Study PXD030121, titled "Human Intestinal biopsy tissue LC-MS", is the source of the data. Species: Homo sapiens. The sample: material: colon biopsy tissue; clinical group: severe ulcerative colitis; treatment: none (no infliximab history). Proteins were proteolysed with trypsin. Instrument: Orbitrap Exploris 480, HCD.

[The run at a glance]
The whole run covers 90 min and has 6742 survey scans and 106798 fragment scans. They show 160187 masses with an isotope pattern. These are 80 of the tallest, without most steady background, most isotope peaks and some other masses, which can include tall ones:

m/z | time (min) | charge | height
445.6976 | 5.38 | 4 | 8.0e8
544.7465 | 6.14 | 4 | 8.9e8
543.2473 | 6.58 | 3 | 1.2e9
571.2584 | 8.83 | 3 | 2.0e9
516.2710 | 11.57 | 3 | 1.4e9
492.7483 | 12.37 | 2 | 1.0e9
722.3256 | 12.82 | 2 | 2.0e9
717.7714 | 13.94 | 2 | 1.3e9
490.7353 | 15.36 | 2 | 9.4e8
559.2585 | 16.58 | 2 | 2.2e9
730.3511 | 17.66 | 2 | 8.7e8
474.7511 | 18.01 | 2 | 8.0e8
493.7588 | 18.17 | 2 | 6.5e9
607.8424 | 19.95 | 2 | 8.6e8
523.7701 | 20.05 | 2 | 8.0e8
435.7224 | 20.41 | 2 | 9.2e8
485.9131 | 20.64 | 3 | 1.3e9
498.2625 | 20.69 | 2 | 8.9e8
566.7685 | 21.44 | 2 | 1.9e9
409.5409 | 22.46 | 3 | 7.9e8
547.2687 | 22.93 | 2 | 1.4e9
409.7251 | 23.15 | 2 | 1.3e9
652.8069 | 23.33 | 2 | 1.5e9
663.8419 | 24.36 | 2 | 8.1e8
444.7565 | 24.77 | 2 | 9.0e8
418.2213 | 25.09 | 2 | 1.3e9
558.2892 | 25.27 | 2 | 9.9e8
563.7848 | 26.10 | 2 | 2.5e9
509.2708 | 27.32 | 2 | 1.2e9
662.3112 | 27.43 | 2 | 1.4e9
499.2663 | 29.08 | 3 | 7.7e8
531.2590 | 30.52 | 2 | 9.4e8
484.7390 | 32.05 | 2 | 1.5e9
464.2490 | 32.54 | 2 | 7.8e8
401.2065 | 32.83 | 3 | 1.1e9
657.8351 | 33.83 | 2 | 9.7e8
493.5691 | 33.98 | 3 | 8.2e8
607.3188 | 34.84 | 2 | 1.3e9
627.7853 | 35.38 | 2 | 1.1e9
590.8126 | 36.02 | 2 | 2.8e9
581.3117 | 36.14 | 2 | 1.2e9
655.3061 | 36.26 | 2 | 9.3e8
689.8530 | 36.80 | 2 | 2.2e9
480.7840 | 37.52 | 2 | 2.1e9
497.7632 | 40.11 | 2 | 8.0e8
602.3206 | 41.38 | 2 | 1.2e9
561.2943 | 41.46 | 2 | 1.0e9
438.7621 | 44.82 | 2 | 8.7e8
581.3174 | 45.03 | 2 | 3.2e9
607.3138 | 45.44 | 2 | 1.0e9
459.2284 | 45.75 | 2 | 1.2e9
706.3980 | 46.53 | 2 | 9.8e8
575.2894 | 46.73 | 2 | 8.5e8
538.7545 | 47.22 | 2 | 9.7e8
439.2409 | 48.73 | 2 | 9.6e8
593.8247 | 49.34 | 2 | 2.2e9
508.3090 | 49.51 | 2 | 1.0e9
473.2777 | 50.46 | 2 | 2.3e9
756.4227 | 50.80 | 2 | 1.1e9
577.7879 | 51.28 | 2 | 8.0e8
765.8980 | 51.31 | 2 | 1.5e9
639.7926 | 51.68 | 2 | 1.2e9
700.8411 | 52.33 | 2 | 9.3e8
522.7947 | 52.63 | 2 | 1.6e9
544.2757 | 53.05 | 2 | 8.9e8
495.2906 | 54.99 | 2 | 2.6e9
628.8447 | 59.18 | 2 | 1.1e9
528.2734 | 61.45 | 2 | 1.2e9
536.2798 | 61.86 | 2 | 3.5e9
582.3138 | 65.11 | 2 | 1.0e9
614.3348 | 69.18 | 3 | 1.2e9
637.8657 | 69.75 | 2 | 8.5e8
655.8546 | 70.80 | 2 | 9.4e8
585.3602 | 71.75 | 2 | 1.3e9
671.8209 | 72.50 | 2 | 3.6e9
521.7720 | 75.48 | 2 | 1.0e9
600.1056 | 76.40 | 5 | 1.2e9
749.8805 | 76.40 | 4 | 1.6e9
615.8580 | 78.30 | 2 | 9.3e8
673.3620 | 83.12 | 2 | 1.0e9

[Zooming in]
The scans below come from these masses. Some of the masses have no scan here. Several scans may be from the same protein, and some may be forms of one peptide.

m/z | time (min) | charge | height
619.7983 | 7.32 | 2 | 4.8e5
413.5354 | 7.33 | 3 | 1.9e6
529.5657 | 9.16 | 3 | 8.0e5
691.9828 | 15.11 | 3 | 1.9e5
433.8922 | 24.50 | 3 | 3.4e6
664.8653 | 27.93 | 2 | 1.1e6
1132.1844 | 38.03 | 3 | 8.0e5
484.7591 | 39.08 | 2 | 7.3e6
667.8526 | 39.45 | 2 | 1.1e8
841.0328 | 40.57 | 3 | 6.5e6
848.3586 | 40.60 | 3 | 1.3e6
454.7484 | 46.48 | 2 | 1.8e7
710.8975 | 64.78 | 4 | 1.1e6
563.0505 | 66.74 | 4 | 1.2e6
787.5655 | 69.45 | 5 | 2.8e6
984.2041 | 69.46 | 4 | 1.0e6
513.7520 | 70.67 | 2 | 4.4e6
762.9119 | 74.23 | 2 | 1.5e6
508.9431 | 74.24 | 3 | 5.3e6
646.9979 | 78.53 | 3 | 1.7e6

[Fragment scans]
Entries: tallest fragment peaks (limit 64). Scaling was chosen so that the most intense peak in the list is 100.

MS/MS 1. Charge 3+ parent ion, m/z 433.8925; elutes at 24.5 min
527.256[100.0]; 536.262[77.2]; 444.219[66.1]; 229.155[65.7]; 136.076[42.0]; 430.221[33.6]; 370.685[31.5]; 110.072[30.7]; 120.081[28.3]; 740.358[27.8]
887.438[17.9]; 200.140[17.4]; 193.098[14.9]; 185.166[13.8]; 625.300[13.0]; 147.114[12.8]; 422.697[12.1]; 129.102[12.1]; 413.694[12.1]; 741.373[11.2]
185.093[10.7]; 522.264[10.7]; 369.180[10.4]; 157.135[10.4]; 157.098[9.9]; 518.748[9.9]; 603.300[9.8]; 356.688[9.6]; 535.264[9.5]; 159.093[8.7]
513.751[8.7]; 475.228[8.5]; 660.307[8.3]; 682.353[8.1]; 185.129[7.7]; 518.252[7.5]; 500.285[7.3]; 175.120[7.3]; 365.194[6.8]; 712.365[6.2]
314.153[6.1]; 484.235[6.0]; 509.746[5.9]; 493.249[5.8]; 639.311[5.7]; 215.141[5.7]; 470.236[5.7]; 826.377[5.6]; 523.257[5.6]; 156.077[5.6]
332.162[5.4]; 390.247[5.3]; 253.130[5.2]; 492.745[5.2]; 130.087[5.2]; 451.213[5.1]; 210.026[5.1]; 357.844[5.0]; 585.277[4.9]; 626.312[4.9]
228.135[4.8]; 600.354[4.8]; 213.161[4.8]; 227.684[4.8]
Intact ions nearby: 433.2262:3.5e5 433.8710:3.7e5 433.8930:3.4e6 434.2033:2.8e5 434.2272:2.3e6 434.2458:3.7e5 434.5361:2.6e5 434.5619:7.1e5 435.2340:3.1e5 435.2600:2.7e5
Shortlist:
1. NLHTHHFPSPL	0.99
From: Stromal cell-derived factor 2-like protein 1 (SDF2L1, Q9HCN8)
Interpreted peaks:
immonium H	110.072
immonium F	120.081
int PS-CO	157.098
int PS	185.093
a(2)	200.140
b(2)	228.135
y(2)	229.155
int FPS-H2O	314.153
int FPS	332.162
b(3)	365.194
b(6)^2	370.685
b(7)^2	444.219
b(8)-NH3^2	484.235
b(8)^2	492.745
b(8)^2 M+1	493.249
b(9)-H2O^2	527.256
b(9)^2	536.262
b(5)	603.300
a(6)	712.365
b(6)	740.358
b(7)	887.438

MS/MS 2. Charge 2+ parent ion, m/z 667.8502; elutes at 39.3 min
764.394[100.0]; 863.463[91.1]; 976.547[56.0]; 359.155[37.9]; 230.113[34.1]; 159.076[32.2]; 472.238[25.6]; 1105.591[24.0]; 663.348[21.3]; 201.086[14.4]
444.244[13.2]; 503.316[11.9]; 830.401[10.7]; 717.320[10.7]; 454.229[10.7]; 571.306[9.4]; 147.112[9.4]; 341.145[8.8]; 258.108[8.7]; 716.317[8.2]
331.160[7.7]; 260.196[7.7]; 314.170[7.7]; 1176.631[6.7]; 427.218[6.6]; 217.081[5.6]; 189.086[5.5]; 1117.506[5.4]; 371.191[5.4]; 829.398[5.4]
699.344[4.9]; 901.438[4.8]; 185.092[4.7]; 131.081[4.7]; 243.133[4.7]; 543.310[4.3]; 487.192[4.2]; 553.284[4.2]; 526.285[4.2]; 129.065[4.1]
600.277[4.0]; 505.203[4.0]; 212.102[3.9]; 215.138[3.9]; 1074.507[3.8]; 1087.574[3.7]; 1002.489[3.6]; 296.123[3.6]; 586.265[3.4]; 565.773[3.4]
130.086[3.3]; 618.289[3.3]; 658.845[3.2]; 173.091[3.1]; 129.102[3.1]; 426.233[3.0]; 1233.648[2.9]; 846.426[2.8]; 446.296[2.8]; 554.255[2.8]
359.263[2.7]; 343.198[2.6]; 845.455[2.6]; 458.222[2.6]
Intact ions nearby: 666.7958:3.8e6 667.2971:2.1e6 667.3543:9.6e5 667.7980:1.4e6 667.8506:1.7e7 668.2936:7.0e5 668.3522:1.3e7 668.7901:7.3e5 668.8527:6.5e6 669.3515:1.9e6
Shortlist:
1. TGAELVTC(cam)GSVLK	0.99
From: Stromal cell-derived factor 2-like protein 1 (SDF2L1, Q9HCN8)
Interpreted peaks:
int GA	129.065
y(1)-H2O	129.102
y(1)-NH3	130.086
a(2)	131.081
y(1)	147.112
b(2)	159.076
int AE-CO	173.091
int AE	201.086
b(3)-H2O	212.102
int EL-CO	215.138
b(3)	230.113
int EL	243.133
int GAE	258.108
y(2)	260.196
int AEL	314.170
a(4)	331.160
b(4)-H2O	341.145
b(4)	359.155
y(3)	359.263
int GAEL	371.191
a(5)	444.244
y(4)	446.296
b(5)-H2O	454.229
b(5)	472.238
y(5)	503.316
a(6)	543.310
b(6)	571.306
precursor-H2O^2	658.845
y(6)	663.348
y(7)	764.394
y(8)-H2O	845.455
y(8)	863.463
y(9)	976.547
y(10)-H2O	1087.574
y(10)	1105.591
y(11)	1176.631
y(12)	1233.648

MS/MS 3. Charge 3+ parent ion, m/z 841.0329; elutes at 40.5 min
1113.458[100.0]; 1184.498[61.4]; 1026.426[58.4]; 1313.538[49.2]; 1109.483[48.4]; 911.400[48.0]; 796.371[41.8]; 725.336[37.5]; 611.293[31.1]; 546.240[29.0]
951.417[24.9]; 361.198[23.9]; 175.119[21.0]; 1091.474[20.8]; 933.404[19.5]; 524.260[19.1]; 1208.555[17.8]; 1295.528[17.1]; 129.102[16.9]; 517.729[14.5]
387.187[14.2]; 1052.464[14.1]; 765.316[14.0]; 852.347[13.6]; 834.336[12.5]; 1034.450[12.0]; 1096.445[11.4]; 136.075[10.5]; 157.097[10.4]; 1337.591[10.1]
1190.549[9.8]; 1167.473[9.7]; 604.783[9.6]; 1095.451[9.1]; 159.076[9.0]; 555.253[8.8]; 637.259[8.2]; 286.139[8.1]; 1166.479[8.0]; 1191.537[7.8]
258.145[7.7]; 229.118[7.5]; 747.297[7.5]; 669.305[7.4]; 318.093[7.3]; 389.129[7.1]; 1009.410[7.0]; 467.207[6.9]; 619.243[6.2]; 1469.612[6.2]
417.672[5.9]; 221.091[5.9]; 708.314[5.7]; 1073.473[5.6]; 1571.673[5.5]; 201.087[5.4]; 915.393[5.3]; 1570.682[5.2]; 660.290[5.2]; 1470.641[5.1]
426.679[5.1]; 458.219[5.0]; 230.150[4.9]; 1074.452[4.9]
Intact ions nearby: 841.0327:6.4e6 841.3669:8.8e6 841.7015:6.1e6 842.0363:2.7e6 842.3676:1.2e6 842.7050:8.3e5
Shortlist:
1. YGSGSGQQSVTGVEASDDANSYWR	0.99
From: Stromal cell-derived factor 2-like protein 1 (SDF2L1, Q9HCN8)
Interpreted peaks:
int GV-CO	129.102
immonium Y	136.075
int GV	157.097
int TG	159.076
y(1)	175.119
int EA	201.087
b(2)	221.091
int VE	229.118
int VTG	258.145
int GVE	286.139
int SDD	318.093
y(2)	361.198
int TGVE	387.187
int ASDD	389.129
y(3)	524.260
y(4)	611.293
b(7)-H2O	619.243
b(7)	637.259
y(5)-NH3	708.314
y(5)	725.336
b(8)	765.316
y(6)	796.371
b(9)-H2O	834.336
b(9)	852.347
y(7)	911.400
b(10)-H2O	933.404
b(10)	951.417
y(8)	1026.426
b(11)-H2O	1034.450
b(11)	1052.464
b(12)-H2O	1091.474
y(9)-H2O	1095.451
y(9)-H2O M+1	1096.445
b(12)	1109.483
y(9)	1113.458
y(10)-H2O	1166.479
y(10)-NH3	1167.473
y(10)	1184.498
b(13)-H2O	1190.549
b(13)	1208.555
y(11)-H2O	1295.528
y(11)	1313.538
b(14)	1337.591
y(14)	1570.682
y(14) M+1	1571.673

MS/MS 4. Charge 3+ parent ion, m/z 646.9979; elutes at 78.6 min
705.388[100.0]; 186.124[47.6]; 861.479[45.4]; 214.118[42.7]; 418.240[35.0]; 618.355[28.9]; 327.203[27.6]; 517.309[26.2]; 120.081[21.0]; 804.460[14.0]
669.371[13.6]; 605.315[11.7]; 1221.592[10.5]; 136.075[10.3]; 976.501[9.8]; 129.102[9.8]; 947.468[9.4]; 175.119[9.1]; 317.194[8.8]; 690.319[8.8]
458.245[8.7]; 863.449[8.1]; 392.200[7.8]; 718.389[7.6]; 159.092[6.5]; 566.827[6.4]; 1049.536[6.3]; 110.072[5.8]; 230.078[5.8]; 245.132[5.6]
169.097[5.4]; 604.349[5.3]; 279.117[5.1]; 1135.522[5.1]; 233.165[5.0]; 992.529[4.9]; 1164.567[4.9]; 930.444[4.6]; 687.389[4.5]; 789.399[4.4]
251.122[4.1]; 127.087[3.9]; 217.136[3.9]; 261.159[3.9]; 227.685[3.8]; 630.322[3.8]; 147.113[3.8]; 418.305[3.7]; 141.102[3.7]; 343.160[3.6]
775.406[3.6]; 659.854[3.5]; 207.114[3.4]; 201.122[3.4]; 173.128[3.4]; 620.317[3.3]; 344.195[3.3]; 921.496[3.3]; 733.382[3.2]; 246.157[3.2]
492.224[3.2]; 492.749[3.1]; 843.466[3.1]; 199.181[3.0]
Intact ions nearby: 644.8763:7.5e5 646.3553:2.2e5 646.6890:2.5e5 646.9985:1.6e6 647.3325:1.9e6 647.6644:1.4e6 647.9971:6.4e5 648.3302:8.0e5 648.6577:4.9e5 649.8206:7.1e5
Shortlist:
1. NVIMFLGDGMGVSTVTAAR	0.99
From: Alkaline phosphatase, tissue-nonspecific isozyme (ALPL, P05186)
Interpreted peaks:
immonium F	120.081
int TV-CO	173.128
y(1)	175.119
a(2)	186.124
int TV	201.122
b(2)	214.118
int IM-CO	217.136
int GDG	230.078
int FL-CO	233.165
int IM	245.132
y(2)	246.157
int MF-CO	251.122
int FL	261.159
int MF	279.117
y(3)	317.194
b(3)	327.203
int LGDG	343.160
y(7)-H2O^2	344.195
int IMF	392.200
y(4)	418.240
b(4)	458.245
y(5)	517.309
b(5)	605.315
y(6)	618.355
y(7)-H2O	687.389
y(7)	705.388
b(6)	718.389
b(7)	775.406
y(8)	804.460
y(9)-H2O	843.466
y(9)	861.479
y(17)^2	863.449
b(9)-NH3	930.444
b(9)	947.468
y(10)	992.529
y(11)	1049.536
b(11)	1135.522
y(12)	1164.567
y(13)	1221.592

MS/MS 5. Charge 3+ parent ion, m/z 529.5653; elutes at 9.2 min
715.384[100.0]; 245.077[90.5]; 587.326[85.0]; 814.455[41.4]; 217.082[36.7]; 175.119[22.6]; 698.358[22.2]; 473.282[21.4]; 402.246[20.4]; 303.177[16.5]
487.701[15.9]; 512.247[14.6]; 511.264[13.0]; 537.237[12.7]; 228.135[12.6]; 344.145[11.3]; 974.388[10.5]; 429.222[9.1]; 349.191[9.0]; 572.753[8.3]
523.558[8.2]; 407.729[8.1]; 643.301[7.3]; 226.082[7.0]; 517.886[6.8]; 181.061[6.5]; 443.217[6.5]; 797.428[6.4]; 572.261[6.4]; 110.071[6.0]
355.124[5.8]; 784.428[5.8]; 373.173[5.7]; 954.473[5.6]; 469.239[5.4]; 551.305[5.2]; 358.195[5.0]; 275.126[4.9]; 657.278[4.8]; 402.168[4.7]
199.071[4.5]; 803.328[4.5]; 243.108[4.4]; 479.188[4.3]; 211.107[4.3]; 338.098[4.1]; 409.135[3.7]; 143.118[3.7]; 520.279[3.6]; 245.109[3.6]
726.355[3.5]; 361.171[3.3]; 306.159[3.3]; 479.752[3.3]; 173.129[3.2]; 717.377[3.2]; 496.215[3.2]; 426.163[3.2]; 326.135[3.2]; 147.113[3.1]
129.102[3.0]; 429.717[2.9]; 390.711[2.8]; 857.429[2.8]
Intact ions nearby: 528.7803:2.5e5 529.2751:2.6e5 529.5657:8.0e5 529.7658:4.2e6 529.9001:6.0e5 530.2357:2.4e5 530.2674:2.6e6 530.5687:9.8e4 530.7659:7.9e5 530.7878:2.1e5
Shortlist:
1. QNEAAVGNC(cam)AEHMR	0.99
From: Coiled-coil-helix-coiled-coil-helix domain-containing protein 5 (CHCHD5, Q9BSY4)
Interpreted peaks:
immonium H	110.071
y(1)	175.119
b(2)-NH3	226.082
b(2)	243.108
y(2)	306.159
b(3)-NH3	355.124
y(6)^2	402.168
b(4)-NH3	426.163
y(3)	443.217
y(8)-NH3^2	479.188
y(8)^2	487.701
b(5)-H2O	496.215
precursor-H2O^3	523.558
y(9)^2	537.237
y(4)	572.261
y(10)^2	572.753
y(5)	643.301
y(6)	803.328
y(8)	974.388
Probable second peptide in the scan: DEVQNAVQR [z=2] - b(2) 245.077, y(2) 303.177, b(3) 344.145, y(3) 402.246, y(4) 473.282, y(5) 587.326, y(6) 715.384, y(7) 814.455

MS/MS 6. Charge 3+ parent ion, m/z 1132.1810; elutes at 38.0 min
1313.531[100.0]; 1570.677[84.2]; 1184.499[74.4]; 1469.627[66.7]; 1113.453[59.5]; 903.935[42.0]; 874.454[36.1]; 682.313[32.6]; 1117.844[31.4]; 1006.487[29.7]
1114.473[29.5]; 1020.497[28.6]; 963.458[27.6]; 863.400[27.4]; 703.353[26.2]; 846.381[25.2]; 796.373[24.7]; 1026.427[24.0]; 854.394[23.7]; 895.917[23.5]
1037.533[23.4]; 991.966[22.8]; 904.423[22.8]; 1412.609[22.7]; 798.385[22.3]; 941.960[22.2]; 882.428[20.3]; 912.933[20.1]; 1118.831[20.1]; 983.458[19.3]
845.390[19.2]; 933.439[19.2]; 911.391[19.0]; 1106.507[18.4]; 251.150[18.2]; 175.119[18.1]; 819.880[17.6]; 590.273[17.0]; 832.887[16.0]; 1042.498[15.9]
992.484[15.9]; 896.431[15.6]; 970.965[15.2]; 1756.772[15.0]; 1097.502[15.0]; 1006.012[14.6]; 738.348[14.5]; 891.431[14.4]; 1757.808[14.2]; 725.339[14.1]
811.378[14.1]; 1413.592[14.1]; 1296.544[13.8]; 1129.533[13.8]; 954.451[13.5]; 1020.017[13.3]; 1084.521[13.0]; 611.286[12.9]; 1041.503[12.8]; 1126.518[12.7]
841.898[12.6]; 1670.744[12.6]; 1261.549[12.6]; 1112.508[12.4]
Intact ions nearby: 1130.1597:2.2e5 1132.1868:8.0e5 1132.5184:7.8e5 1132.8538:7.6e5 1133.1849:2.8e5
Relative to scan 3, the neutral mass is about 873.44 Da heavier. Shared peaks include scan 3's y(5), y(6), y(7), y(8), y(9), y(10), y(11) and y(14).
Shortlist:
1. LHSHDIK(carb)YGSGSGQQSVTGVEASDDANSYWR	0.90
From: Stromal cell-derived factor 2-like protein 1 (SDF2L1, Q9HCN8)
Interpreted peaks:
y(1)	175.119
b(2)	251.150
b(5)	590.273
y(4)	611.286
b(6)	703.353
y(5)	725.339
y(6)	796.373
b(15)-NH3^2	811.378
b(15)^2	819.880
b(16)-H2O^2	854.394
b(16)^2	863.400
b(7)	874.454
b(17)-H2O^2	903.935
b(17)-NH3^2	904.423
y(7)	911.391
b(17)^2	912.933
b(18)-H2O^2	954.451
b(18)^2	963.458
b(19)-NH3^2	983.458
b(19)^2	991.966
b(8)-NH3	1020.497
y(8)	1026.427
b(20)^2	1041.503
b(21)-NH3^2	1097.502
y(9)	1113.453
precursor-NH3^3	1126.518
y(10)	1184.499
y(11)	1313.531
y(12)	1412.609
y(13)	1469.627
y(14)	1570.677
y(16)	1756.772

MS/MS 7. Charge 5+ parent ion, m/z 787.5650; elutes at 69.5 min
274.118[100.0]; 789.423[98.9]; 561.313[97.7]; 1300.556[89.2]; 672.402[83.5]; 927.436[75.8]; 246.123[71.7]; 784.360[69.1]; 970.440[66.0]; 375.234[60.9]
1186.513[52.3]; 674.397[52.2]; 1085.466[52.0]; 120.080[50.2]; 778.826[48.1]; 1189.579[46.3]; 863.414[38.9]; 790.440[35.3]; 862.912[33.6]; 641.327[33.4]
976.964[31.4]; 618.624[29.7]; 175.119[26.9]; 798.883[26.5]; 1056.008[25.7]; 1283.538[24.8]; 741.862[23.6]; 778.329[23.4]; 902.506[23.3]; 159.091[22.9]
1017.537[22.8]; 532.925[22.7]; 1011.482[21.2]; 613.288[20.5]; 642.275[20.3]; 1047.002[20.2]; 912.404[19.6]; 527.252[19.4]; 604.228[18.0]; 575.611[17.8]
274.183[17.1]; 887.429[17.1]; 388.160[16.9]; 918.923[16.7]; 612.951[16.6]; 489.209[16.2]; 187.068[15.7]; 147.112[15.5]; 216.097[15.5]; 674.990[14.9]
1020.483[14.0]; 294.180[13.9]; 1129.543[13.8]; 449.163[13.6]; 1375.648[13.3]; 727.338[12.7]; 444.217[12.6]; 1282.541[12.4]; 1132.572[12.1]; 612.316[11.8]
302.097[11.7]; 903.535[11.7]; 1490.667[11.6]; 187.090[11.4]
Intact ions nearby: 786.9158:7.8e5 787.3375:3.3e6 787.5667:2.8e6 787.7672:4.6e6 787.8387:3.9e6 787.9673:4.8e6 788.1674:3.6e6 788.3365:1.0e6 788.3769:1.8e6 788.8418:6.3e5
Shortlist:
1. NLHTHHFPSPLSNNQEVSAFGEDGEGDDLDLWTVR	0.99
From: Stromal cell-derived factor 2-like protein 1 (SDF2L1, Q9HCN8)
Interpreted peaks:
immonium F	120.080
immonium W	159.091
y(1)	175.119
y(2)	274.183
int GED	302.097
y(3)	375.234
b(7)^2	444.217
int FGED	449.163
b(9)-H2O^2	527.252
b(14)^3	532.925
y(4)	561.313
b(15)^3	575.611
b(16)^3	618.624
b(11)^2	641.327
y(5)	674.397
b(13)^2	741.862
y(6)	789.423
b(14)^2	798.883
b(15)^2	862.912
b(15)^2 M+1	863.414
b(7)	887.429
y(7)	902.506
y(16)^2	912.404
b(16)-NH3^2	918.923
b(16)^2	927.436
b(17)^2	976.964
b(18)-H2O^2	1011.482
y(8)	1017.537
b(18)^2	1020.483
b(19)-H2O^2	1047.002
b(19)^2	1056.008
b(20)^2	1129.543
y(9)	1132.572
y(10)	1189.579
y(12)	1375.648
y(13)	1490.667

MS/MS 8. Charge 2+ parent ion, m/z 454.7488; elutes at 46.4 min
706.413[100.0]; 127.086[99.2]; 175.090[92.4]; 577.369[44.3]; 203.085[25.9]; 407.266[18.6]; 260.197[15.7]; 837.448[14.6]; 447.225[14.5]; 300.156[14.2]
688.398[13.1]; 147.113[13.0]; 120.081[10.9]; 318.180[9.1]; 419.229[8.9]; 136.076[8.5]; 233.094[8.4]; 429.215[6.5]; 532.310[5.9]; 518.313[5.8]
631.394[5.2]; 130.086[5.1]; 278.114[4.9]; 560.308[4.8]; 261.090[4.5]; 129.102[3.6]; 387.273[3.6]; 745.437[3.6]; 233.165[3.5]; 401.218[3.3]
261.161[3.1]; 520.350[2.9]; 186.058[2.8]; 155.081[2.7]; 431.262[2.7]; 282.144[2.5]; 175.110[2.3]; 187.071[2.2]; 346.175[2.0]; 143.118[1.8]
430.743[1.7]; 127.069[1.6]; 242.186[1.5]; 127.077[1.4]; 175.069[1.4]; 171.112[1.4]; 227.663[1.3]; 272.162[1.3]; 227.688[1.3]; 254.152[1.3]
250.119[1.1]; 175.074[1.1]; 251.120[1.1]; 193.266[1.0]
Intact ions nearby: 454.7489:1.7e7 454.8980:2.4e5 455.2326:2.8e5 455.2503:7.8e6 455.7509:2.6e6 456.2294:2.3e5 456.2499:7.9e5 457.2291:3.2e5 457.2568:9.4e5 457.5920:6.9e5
Shortlist:
1. AMEGIFIK	0.99
From: Stromal cell-derived factor 2-like protein 1 (SDF2L1, Q9HCN8)
Interpreted peaks:
immonium F	120.081
y(1)-H2O	129.102
y(1)-NH3	130.086
int GI-CO	143.118
y(1)	147.113
int GI	171.112
a(2)	175.090
int EG	187.071
b(2)	203.085
int ME-CO	233.094
int IF-CO	233.165
y(2)-H2O	242.186
y(2)	260.197
int ME	261.090
int IF	261.161
int EGI-H2O	282.144
int EGI	300.156
int GIF	318.180
y(3)	407.266
y(7)^2	419.229
int GIFI	431.262
int EGIF	447.225
y(4)	520.350
y(5)	577.369
y(6)-H2O	688.398
y(6)	706.413
y(7)	837.448

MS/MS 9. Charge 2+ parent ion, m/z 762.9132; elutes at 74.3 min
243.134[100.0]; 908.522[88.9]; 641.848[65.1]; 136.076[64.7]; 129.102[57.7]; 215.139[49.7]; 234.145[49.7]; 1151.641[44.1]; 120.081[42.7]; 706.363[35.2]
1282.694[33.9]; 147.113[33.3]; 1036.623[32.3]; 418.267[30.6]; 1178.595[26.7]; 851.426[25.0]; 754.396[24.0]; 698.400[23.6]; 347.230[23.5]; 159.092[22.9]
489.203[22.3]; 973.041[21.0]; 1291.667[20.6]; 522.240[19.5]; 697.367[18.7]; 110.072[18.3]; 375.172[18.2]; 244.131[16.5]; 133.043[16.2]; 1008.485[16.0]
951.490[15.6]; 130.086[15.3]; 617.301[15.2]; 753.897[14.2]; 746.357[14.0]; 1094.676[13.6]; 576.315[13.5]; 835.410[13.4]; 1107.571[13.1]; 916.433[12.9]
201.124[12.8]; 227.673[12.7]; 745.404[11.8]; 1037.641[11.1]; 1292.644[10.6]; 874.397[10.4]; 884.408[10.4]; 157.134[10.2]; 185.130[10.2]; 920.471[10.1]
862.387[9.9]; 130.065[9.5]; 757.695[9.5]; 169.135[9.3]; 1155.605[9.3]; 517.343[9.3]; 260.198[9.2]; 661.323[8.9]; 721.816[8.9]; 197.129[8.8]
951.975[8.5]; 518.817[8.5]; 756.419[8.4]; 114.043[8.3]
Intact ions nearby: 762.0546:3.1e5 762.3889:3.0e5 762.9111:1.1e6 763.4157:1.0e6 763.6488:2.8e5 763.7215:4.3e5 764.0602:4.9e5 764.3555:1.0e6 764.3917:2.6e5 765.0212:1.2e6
Shortlist:
1. LEMDKFPFVALSK	0.99
From: Alkaline phosphatase, tissue-nonspecific isozyme (ALPL, P05186)
Interpreted peaks:
immonium F	120.081
y(1)-H2O	129.102
y(1)-NH3	130.086
y(1)	147.113
int AL-CO	157.134
int AL	185.130
int LS	201.124
a(2)	215.139
y(2)	234.145
b(2)	243.134
int DK	244.131
y(3)	347.230
int MDK	375.172
y(4)	418.267
b(4)	489.203
y(5)	517.343
y(9)^2	518.817
int MDKF	522.240
y(10)^2	576.315
b(5)	617.301
y(11)^2	641.848
y(12)-H2O^2	697.367
y(12)^2	706.363
b(6)-H2O	746.357
precursor-H2O^2	753.897
precursor-NH3^2	754.396
y(8)	908.522
b(8)	1008.485
y(9)	1036.623
b(9)	1107.571
y(10)	1151.641
b(10)	1178.595
y(11)	1282.694
b(11)	1291.667

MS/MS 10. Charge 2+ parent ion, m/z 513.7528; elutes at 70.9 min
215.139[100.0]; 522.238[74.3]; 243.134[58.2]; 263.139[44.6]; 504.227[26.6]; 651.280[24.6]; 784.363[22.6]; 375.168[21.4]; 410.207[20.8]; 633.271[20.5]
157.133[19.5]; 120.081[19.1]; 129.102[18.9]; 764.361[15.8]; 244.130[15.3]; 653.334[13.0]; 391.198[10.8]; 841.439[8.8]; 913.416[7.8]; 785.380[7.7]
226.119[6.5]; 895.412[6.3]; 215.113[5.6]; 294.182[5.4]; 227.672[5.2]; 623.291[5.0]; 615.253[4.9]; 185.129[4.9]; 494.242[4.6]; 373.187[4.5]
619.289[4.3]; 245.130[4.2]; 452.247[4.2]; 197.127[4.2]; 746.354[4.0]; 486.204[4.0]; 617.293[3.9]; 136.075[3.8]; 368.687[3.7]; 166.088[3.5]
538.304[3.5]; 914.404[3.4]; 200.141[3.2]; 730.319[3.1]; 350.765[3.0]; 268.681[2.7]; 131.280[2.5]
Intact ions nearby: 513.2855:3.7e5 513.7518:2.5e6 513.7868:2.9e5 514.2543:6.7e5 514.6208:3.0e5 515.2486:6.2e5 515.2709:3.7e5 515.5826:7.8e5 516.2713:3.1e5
Relative to scan 9, the neutral mass is about 498.32 Da lighter. Recurring here: that scan's b(2) and b(5). Shifted by that mass: scan 9's y(8) to 410.207 (y(3) here), y(9) to 538.304 (y(4) here), y(10) to 653.334 (y(5) here), y(11) to 784.363 (y(6) here).
Shortlist:
1. LEMDKFPF	0.99
From: Alkaline phosphatase, tissue-nonspecific isozyme (ALPL, P05186)
Interpreted peaks:
immonium F	120.081
y(1)	166.088
a(2)	215.139
b(2)	243.134
int DK	244.130
y(2)-H2O	245.130
y(2)	263.139
int MDK	375.168
int DKF	391.198
y(3)	410.207
int MDKF	522.238
y(4)	538.304
b(5)	617.293
y(5)	653.334
b(6)-H2O	746.354
b(6)	764.361
y(6)	784.363
y(7)-H2O	895.412
y(7)	913.416

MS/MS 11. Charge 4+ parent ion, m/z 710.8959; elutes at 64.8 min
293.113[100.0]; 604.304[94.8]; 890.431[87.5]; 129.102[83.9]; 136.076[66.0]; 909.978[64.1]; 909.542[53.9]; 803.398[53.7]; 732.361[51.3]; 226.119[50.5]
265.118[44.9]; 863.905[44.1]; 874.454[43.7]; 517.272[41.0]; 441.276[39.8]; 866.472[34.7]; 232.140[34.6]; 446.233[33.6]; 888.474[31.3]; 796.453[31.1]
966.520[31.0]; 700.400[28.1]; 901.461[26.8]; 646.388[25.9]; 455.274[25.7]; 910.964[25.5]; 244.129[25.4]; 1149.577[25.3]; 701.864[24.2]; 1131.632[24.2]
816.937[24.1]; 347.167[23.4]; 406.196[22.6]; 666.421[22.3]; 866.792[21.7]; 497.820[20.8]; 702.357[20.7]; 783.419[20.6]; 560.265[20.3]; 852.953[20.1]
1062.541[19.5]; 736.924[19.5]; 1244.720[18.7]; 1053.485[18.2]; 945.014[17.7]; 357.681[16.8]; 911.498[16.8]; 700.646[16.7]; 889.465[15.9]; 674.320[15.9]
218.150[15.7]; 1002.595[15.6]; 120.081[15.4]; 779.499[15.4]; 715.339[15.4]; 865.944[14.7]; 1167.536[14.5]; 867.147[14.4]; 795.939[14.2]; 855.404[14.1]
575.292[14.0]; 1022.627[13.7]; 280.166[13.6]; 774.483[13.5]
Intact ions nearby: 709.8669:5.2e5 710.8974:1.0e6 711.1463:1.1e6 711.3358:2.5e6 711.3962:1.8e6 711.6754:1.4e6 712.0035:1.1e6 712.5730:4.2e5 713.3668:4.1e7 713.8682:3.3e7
Shortlist:
1. DKPLKDVIIADC(cam)GK(carb)IEVEKPFAIAK	0.90
From: Peptidyl-prolyl cis-trans isomerase B (PPIB, P23284)
Interpreted peaks:
immonium F	120.081
y(1)-H2O	129.102
y(2)	218.150
b(2)-H2O	226.119
b(2)	244.129
b(8)^2	455.274
y(6)	646.388
y(13)^2	736.924
y(7)	774.483
b(7)	796.453
y(14)^2	816.937
y(15)-NH3^2	865.944
y(23)^3	866.472
y(15)^2	874.454
y(16)-NH3^2	901.461
b(8)	909.542
y(16)^2	909.978
y(17)^2	966.520
y(9)	1002.595
b(9)	1022.627
y(10)	1131.632
y(11)	1244.720

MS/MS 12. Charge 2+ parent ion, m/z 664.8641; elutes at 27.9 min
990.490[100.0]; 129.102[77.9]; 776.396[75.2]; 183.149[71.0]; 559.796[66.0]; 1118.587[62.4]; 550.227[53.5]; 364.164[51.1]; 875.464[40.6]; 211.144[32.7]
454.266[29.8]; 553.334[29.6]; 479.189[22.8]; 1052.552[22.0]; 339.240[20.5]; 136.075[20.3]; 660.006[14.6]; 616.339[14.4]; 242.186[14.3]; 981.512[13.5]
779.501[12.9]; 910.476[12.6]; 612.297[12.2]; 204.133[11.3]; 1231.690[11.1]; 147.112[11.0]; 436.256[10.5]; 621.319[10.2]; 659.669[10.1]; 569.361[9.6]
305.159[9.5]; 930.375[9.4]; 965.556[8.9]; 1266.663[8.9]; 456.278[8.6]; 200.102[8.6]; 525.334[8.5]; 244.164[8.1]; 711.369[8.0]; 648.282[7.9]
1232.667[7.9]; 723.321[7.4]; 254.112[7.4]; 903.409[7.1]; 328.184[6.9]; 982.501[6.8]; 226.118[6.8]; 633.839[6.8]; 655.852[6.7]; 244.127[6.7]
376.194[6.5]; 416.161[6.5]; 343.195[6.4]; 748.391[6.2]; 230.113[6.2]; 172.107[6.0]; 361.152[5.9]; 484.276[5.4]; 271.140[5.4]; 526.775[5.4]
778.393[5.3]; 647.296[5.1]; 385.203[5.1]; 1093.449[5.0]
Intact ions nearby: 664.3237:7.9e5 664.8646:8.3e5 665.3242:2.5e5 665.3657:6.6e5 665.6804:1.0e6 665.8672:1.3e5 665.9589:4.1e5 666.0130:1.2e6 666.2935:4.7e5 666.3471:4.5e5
Shortlist:
1. PLKDVIIADC(cam)GK	0.99
From: Peptidyl-prolyl cis-trans isomerase B (PPIB, P23284)
Interpreted peaks:
y(1)-H2O	129.102
y(1)	147.112
a(2)	183.149
y(2)	204.133
b(2)	211.144
int LK	242.186
int KD	244.127
int DVI	328.184
b(3)	339.240
int KDV	343.195
y(3)	364.164
b(4)-H2O	436.256
b(4)	454.266
int LKDV	456.278
y(4)	479.189
y(5)	550.227
b(5)	553.334
y(10)^2	559.796
y(11)^2	616.339
y(7)	776.396
b(7)	779.501
y(8)	875.464
b(9)	965.556
y(9)	990.490
y(10)	1118.587

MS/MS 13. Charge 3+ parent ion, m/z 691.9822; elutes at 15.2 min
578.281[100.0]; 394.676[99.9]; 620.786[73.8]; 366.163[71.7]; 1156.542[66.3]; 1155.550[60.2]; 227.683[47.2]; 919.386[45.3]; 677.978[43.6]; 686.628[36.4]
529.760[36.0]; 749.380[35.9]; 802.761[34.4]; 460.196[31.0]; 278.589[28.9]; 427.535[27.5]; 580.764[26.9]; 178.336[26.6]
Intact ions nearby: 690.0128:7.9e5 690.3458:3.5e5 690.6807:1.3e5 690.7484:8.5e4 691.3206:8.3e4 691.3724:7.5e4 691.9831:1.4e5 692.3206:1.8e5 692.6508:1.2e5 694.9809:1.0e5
Shortlist: no peptide assigned

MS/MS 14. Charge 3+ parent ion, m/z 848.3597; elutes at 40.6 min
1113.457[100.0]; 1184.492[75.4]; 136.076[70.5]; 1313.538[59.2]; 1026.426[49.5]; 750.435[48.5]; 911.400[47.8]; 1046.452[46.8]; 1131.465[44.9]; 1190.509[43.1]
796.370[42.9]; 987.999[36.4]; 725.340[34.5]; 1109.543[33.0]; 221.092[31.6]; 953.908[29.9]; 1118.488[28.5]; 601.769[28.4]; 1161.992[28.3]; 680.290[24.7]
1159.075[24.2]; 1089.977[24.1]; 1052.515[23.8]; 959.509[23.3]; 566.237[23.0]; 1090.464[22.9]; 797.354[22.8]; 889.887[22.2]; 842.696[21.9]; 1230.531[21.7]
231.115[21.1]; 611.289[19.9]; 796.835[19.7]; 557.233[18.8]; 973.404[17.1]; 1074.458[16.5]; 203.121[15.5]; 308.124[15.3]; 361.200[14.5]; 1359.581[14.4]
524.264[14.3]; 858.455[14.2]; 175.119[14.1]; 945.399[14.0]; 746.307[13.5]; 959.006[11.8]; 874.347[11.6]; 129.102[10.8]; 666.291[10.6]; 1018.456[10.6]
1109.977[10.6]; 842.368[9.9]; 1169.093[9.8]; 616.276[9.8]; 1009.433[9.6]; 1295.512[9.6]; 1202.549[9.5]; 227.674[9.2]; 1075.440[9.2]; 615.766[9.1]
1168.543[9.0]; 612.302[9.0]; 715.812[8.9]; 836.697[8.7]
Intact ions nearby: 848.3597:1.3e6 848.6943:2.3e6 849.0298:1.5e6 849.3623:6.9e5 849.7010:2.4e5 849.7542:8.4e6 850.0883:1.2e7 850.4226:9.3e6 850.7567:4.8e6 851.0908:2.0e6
Shortlist: unidentified

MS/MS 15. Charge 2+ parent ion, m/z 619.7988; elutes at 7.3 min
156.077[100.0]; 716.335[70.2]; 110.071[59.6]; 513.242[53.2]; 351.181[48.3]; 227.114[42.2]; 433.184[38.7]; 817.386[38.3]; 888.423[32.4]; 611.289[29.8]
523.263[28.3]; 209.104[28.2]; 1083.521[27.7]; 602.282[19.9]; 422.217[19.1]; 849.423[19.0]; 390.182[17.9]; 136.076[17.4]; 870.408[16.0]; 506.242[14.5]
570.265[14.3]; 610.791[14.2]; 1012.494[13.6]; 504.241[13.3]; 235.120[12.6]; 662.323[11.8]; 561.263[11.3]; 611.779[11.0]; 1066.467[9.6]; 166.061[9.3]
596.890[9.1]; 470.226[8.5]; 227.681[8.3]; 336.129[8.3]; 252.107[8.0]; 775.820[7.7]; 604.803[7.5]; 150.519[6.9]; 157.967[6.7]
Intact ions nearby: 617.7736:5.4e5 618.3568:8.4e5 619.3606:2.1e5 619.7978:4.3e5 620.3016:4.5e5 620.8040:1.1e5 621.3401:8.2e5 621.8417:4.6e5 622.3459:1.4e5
Shortlist:
1. VNHATPSAAYAH	0.99
From: Alkaline phosphatase, tissue-nonspecific isozyme (ALPL, P05186)
Interpreted peaks:
immonium H	110.071
immonium Y	136.076
y(1)	156.077
y(2)-H2O	209.104
y(2)	227.114
int NH	252.107
b(3)	351.181
y(3)	390.182
b(4)	422.217
y(10)-H2O^2	504.241
b(5)-NH3	506.242
y(10)^2	513.242
b(5)	523.263
y(11)-H2O^2	561.263
y(11)^2	570.265
precursor-H2O^2	610.791
precursor-NH3^2	611.289
y(7)	716.335
y(8)	817.386
b(9)	849.423
y(9)-H2O	870.408
y(9)	888.423
b(10)	1012.494
b(11)	1083.521

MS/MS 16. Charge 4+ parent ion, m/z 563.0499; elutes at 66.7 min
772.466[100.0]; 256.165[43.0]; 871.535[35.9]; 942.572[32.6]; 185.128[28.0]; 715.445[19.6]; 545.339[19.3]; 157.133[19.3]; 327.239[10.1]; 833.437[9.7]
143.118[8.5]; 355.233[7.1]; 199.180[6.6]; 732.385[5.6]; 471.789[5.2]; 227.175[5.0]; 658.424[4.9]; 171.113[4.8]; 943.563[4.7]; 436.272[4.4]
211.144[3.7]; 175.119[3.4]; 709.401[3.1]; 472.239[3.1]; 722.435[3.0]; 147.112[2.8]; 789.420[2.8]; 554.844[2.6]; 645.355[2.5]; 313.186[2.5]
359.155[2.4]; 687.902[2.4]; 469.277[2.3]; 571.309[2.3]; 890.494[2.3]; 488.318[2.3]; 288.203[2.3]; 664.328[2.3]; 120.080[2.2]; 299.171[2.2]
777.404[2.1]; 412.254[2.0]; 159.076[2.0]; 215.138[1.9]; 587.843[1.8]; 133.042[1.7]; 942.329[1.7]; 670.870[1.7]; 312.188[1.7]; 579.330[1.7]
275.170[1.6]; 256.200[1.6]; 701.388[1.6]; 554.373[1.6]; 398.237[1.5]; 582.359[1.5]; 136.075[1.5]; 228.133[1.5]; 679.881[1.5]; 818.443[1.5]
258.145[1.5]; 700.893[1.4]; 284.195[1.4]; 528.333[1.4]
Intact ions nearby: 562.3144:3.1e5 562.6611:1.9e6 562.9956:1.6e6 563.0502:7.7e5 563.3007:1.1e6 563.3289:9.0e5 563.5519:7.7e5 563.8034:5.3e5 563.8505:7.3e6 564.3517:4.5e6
Shortlist:
1. TGAELVTC(cam)GSVLK(carb)LLNTHHR	0.40
From: Stromal cell-derived factor 2-like protein 1 (SDF2L1, Q9HCN8), if the peptide is right
Interpreted peaks:
immonium C(cam)	133.042
b(2)	159.076
y(1)	175.119
b(4)	359.155
b(5)	472.239
b(6)	571.309
y(9)-NH3^2	579.330
y(9)^2	587.843
y(5)	664.328
y(12)-NH3^2	700.893
y(12)^2	709.401
y(6)	777.404
y(13)^2	789.420
y(7)	890.494

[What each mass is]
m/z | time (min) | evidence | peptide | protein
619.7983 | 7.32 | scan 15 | VNHATPSAAYAH | ALPL
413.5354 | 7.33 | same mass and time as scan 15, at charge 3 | VNHATPSAAYAH | ALPL
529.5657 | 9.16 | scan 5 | QNEAAVGNC(cam)AEHMR | CHCHD5
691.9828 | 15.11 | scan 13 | unassigned | -
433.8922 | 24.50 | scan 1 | NLHTHHFPSPL | SDF2L1
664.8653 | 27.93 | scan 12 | PLKDVIIADC(cam)GK | PPIB
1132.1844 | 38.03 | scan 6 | LHSHDIK(carb)YGSGSGQQSVTGVEASDDANSYWR | SDF2L1
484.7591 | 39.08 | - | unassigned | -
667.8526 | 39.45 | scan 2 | TGAELVTC(cam)GSVLK | SDF2L1
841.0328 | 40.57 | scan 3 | YGSGSGQQSVTGVEASDDANSYWR | SDF2L1
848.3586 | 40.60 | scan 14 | unassigned | -
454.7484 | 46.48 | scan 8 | AMEGIFIK | SDF2L1
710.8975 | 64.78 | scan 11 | DKPLKDVIIADC(cam)GK(carb)IEVEKPFAIAK | PPIB
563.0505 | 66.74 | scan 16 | TGAELVTC(cam)GSVLK(carb)LLNTHHR (only a guess) | SDF2L1, if the peptide is right
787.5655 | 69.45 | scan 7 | NLHTHHFPSPLSNNQEVSAFGEDGEGDDLDLWTVR | SDF2L1
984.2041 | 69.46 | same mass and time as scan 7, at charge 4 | NLHTHHFPSPLSNNQEVSAFGEDGEGDDLDLWTVR | SDF2L1
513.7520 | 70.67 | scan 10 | LEMDKFPF | ALPL
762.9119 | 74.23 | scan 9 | LEMDKFPFVALSK | ALPL
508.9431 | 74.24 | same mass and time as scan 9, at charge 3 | LEMDKFPFVALSK | ALPL
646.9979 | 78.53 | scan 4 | NVIMFLGDGMGVSTVTAAR | ALPL

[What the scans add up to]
- Scans 1, 2, 3, 6, 7 and 8: 6 peptides of Stromal cell-derived factor 2-like protein 1 (SDF2L1, Q9HCN8). These scans cover residues 31-43, 53-83, 114-148 and 202-209 of its 221 residues. Scan 16 may belong here too.
- Scans 4, 9, 10 and 15: 4 peptides of Alkaline phosphatase, tissue-nonspecific isozyme (ALPL, P05186). These scans cover residues 53-71, 87-99 and 169-180 of its 524 residues.
- Scans 11 and 12: 2 peptides of Peptidyl-prolyl cis-trans isomerase B (PPIB, P23284). These scans cover residues 191-215 of its 216 residues.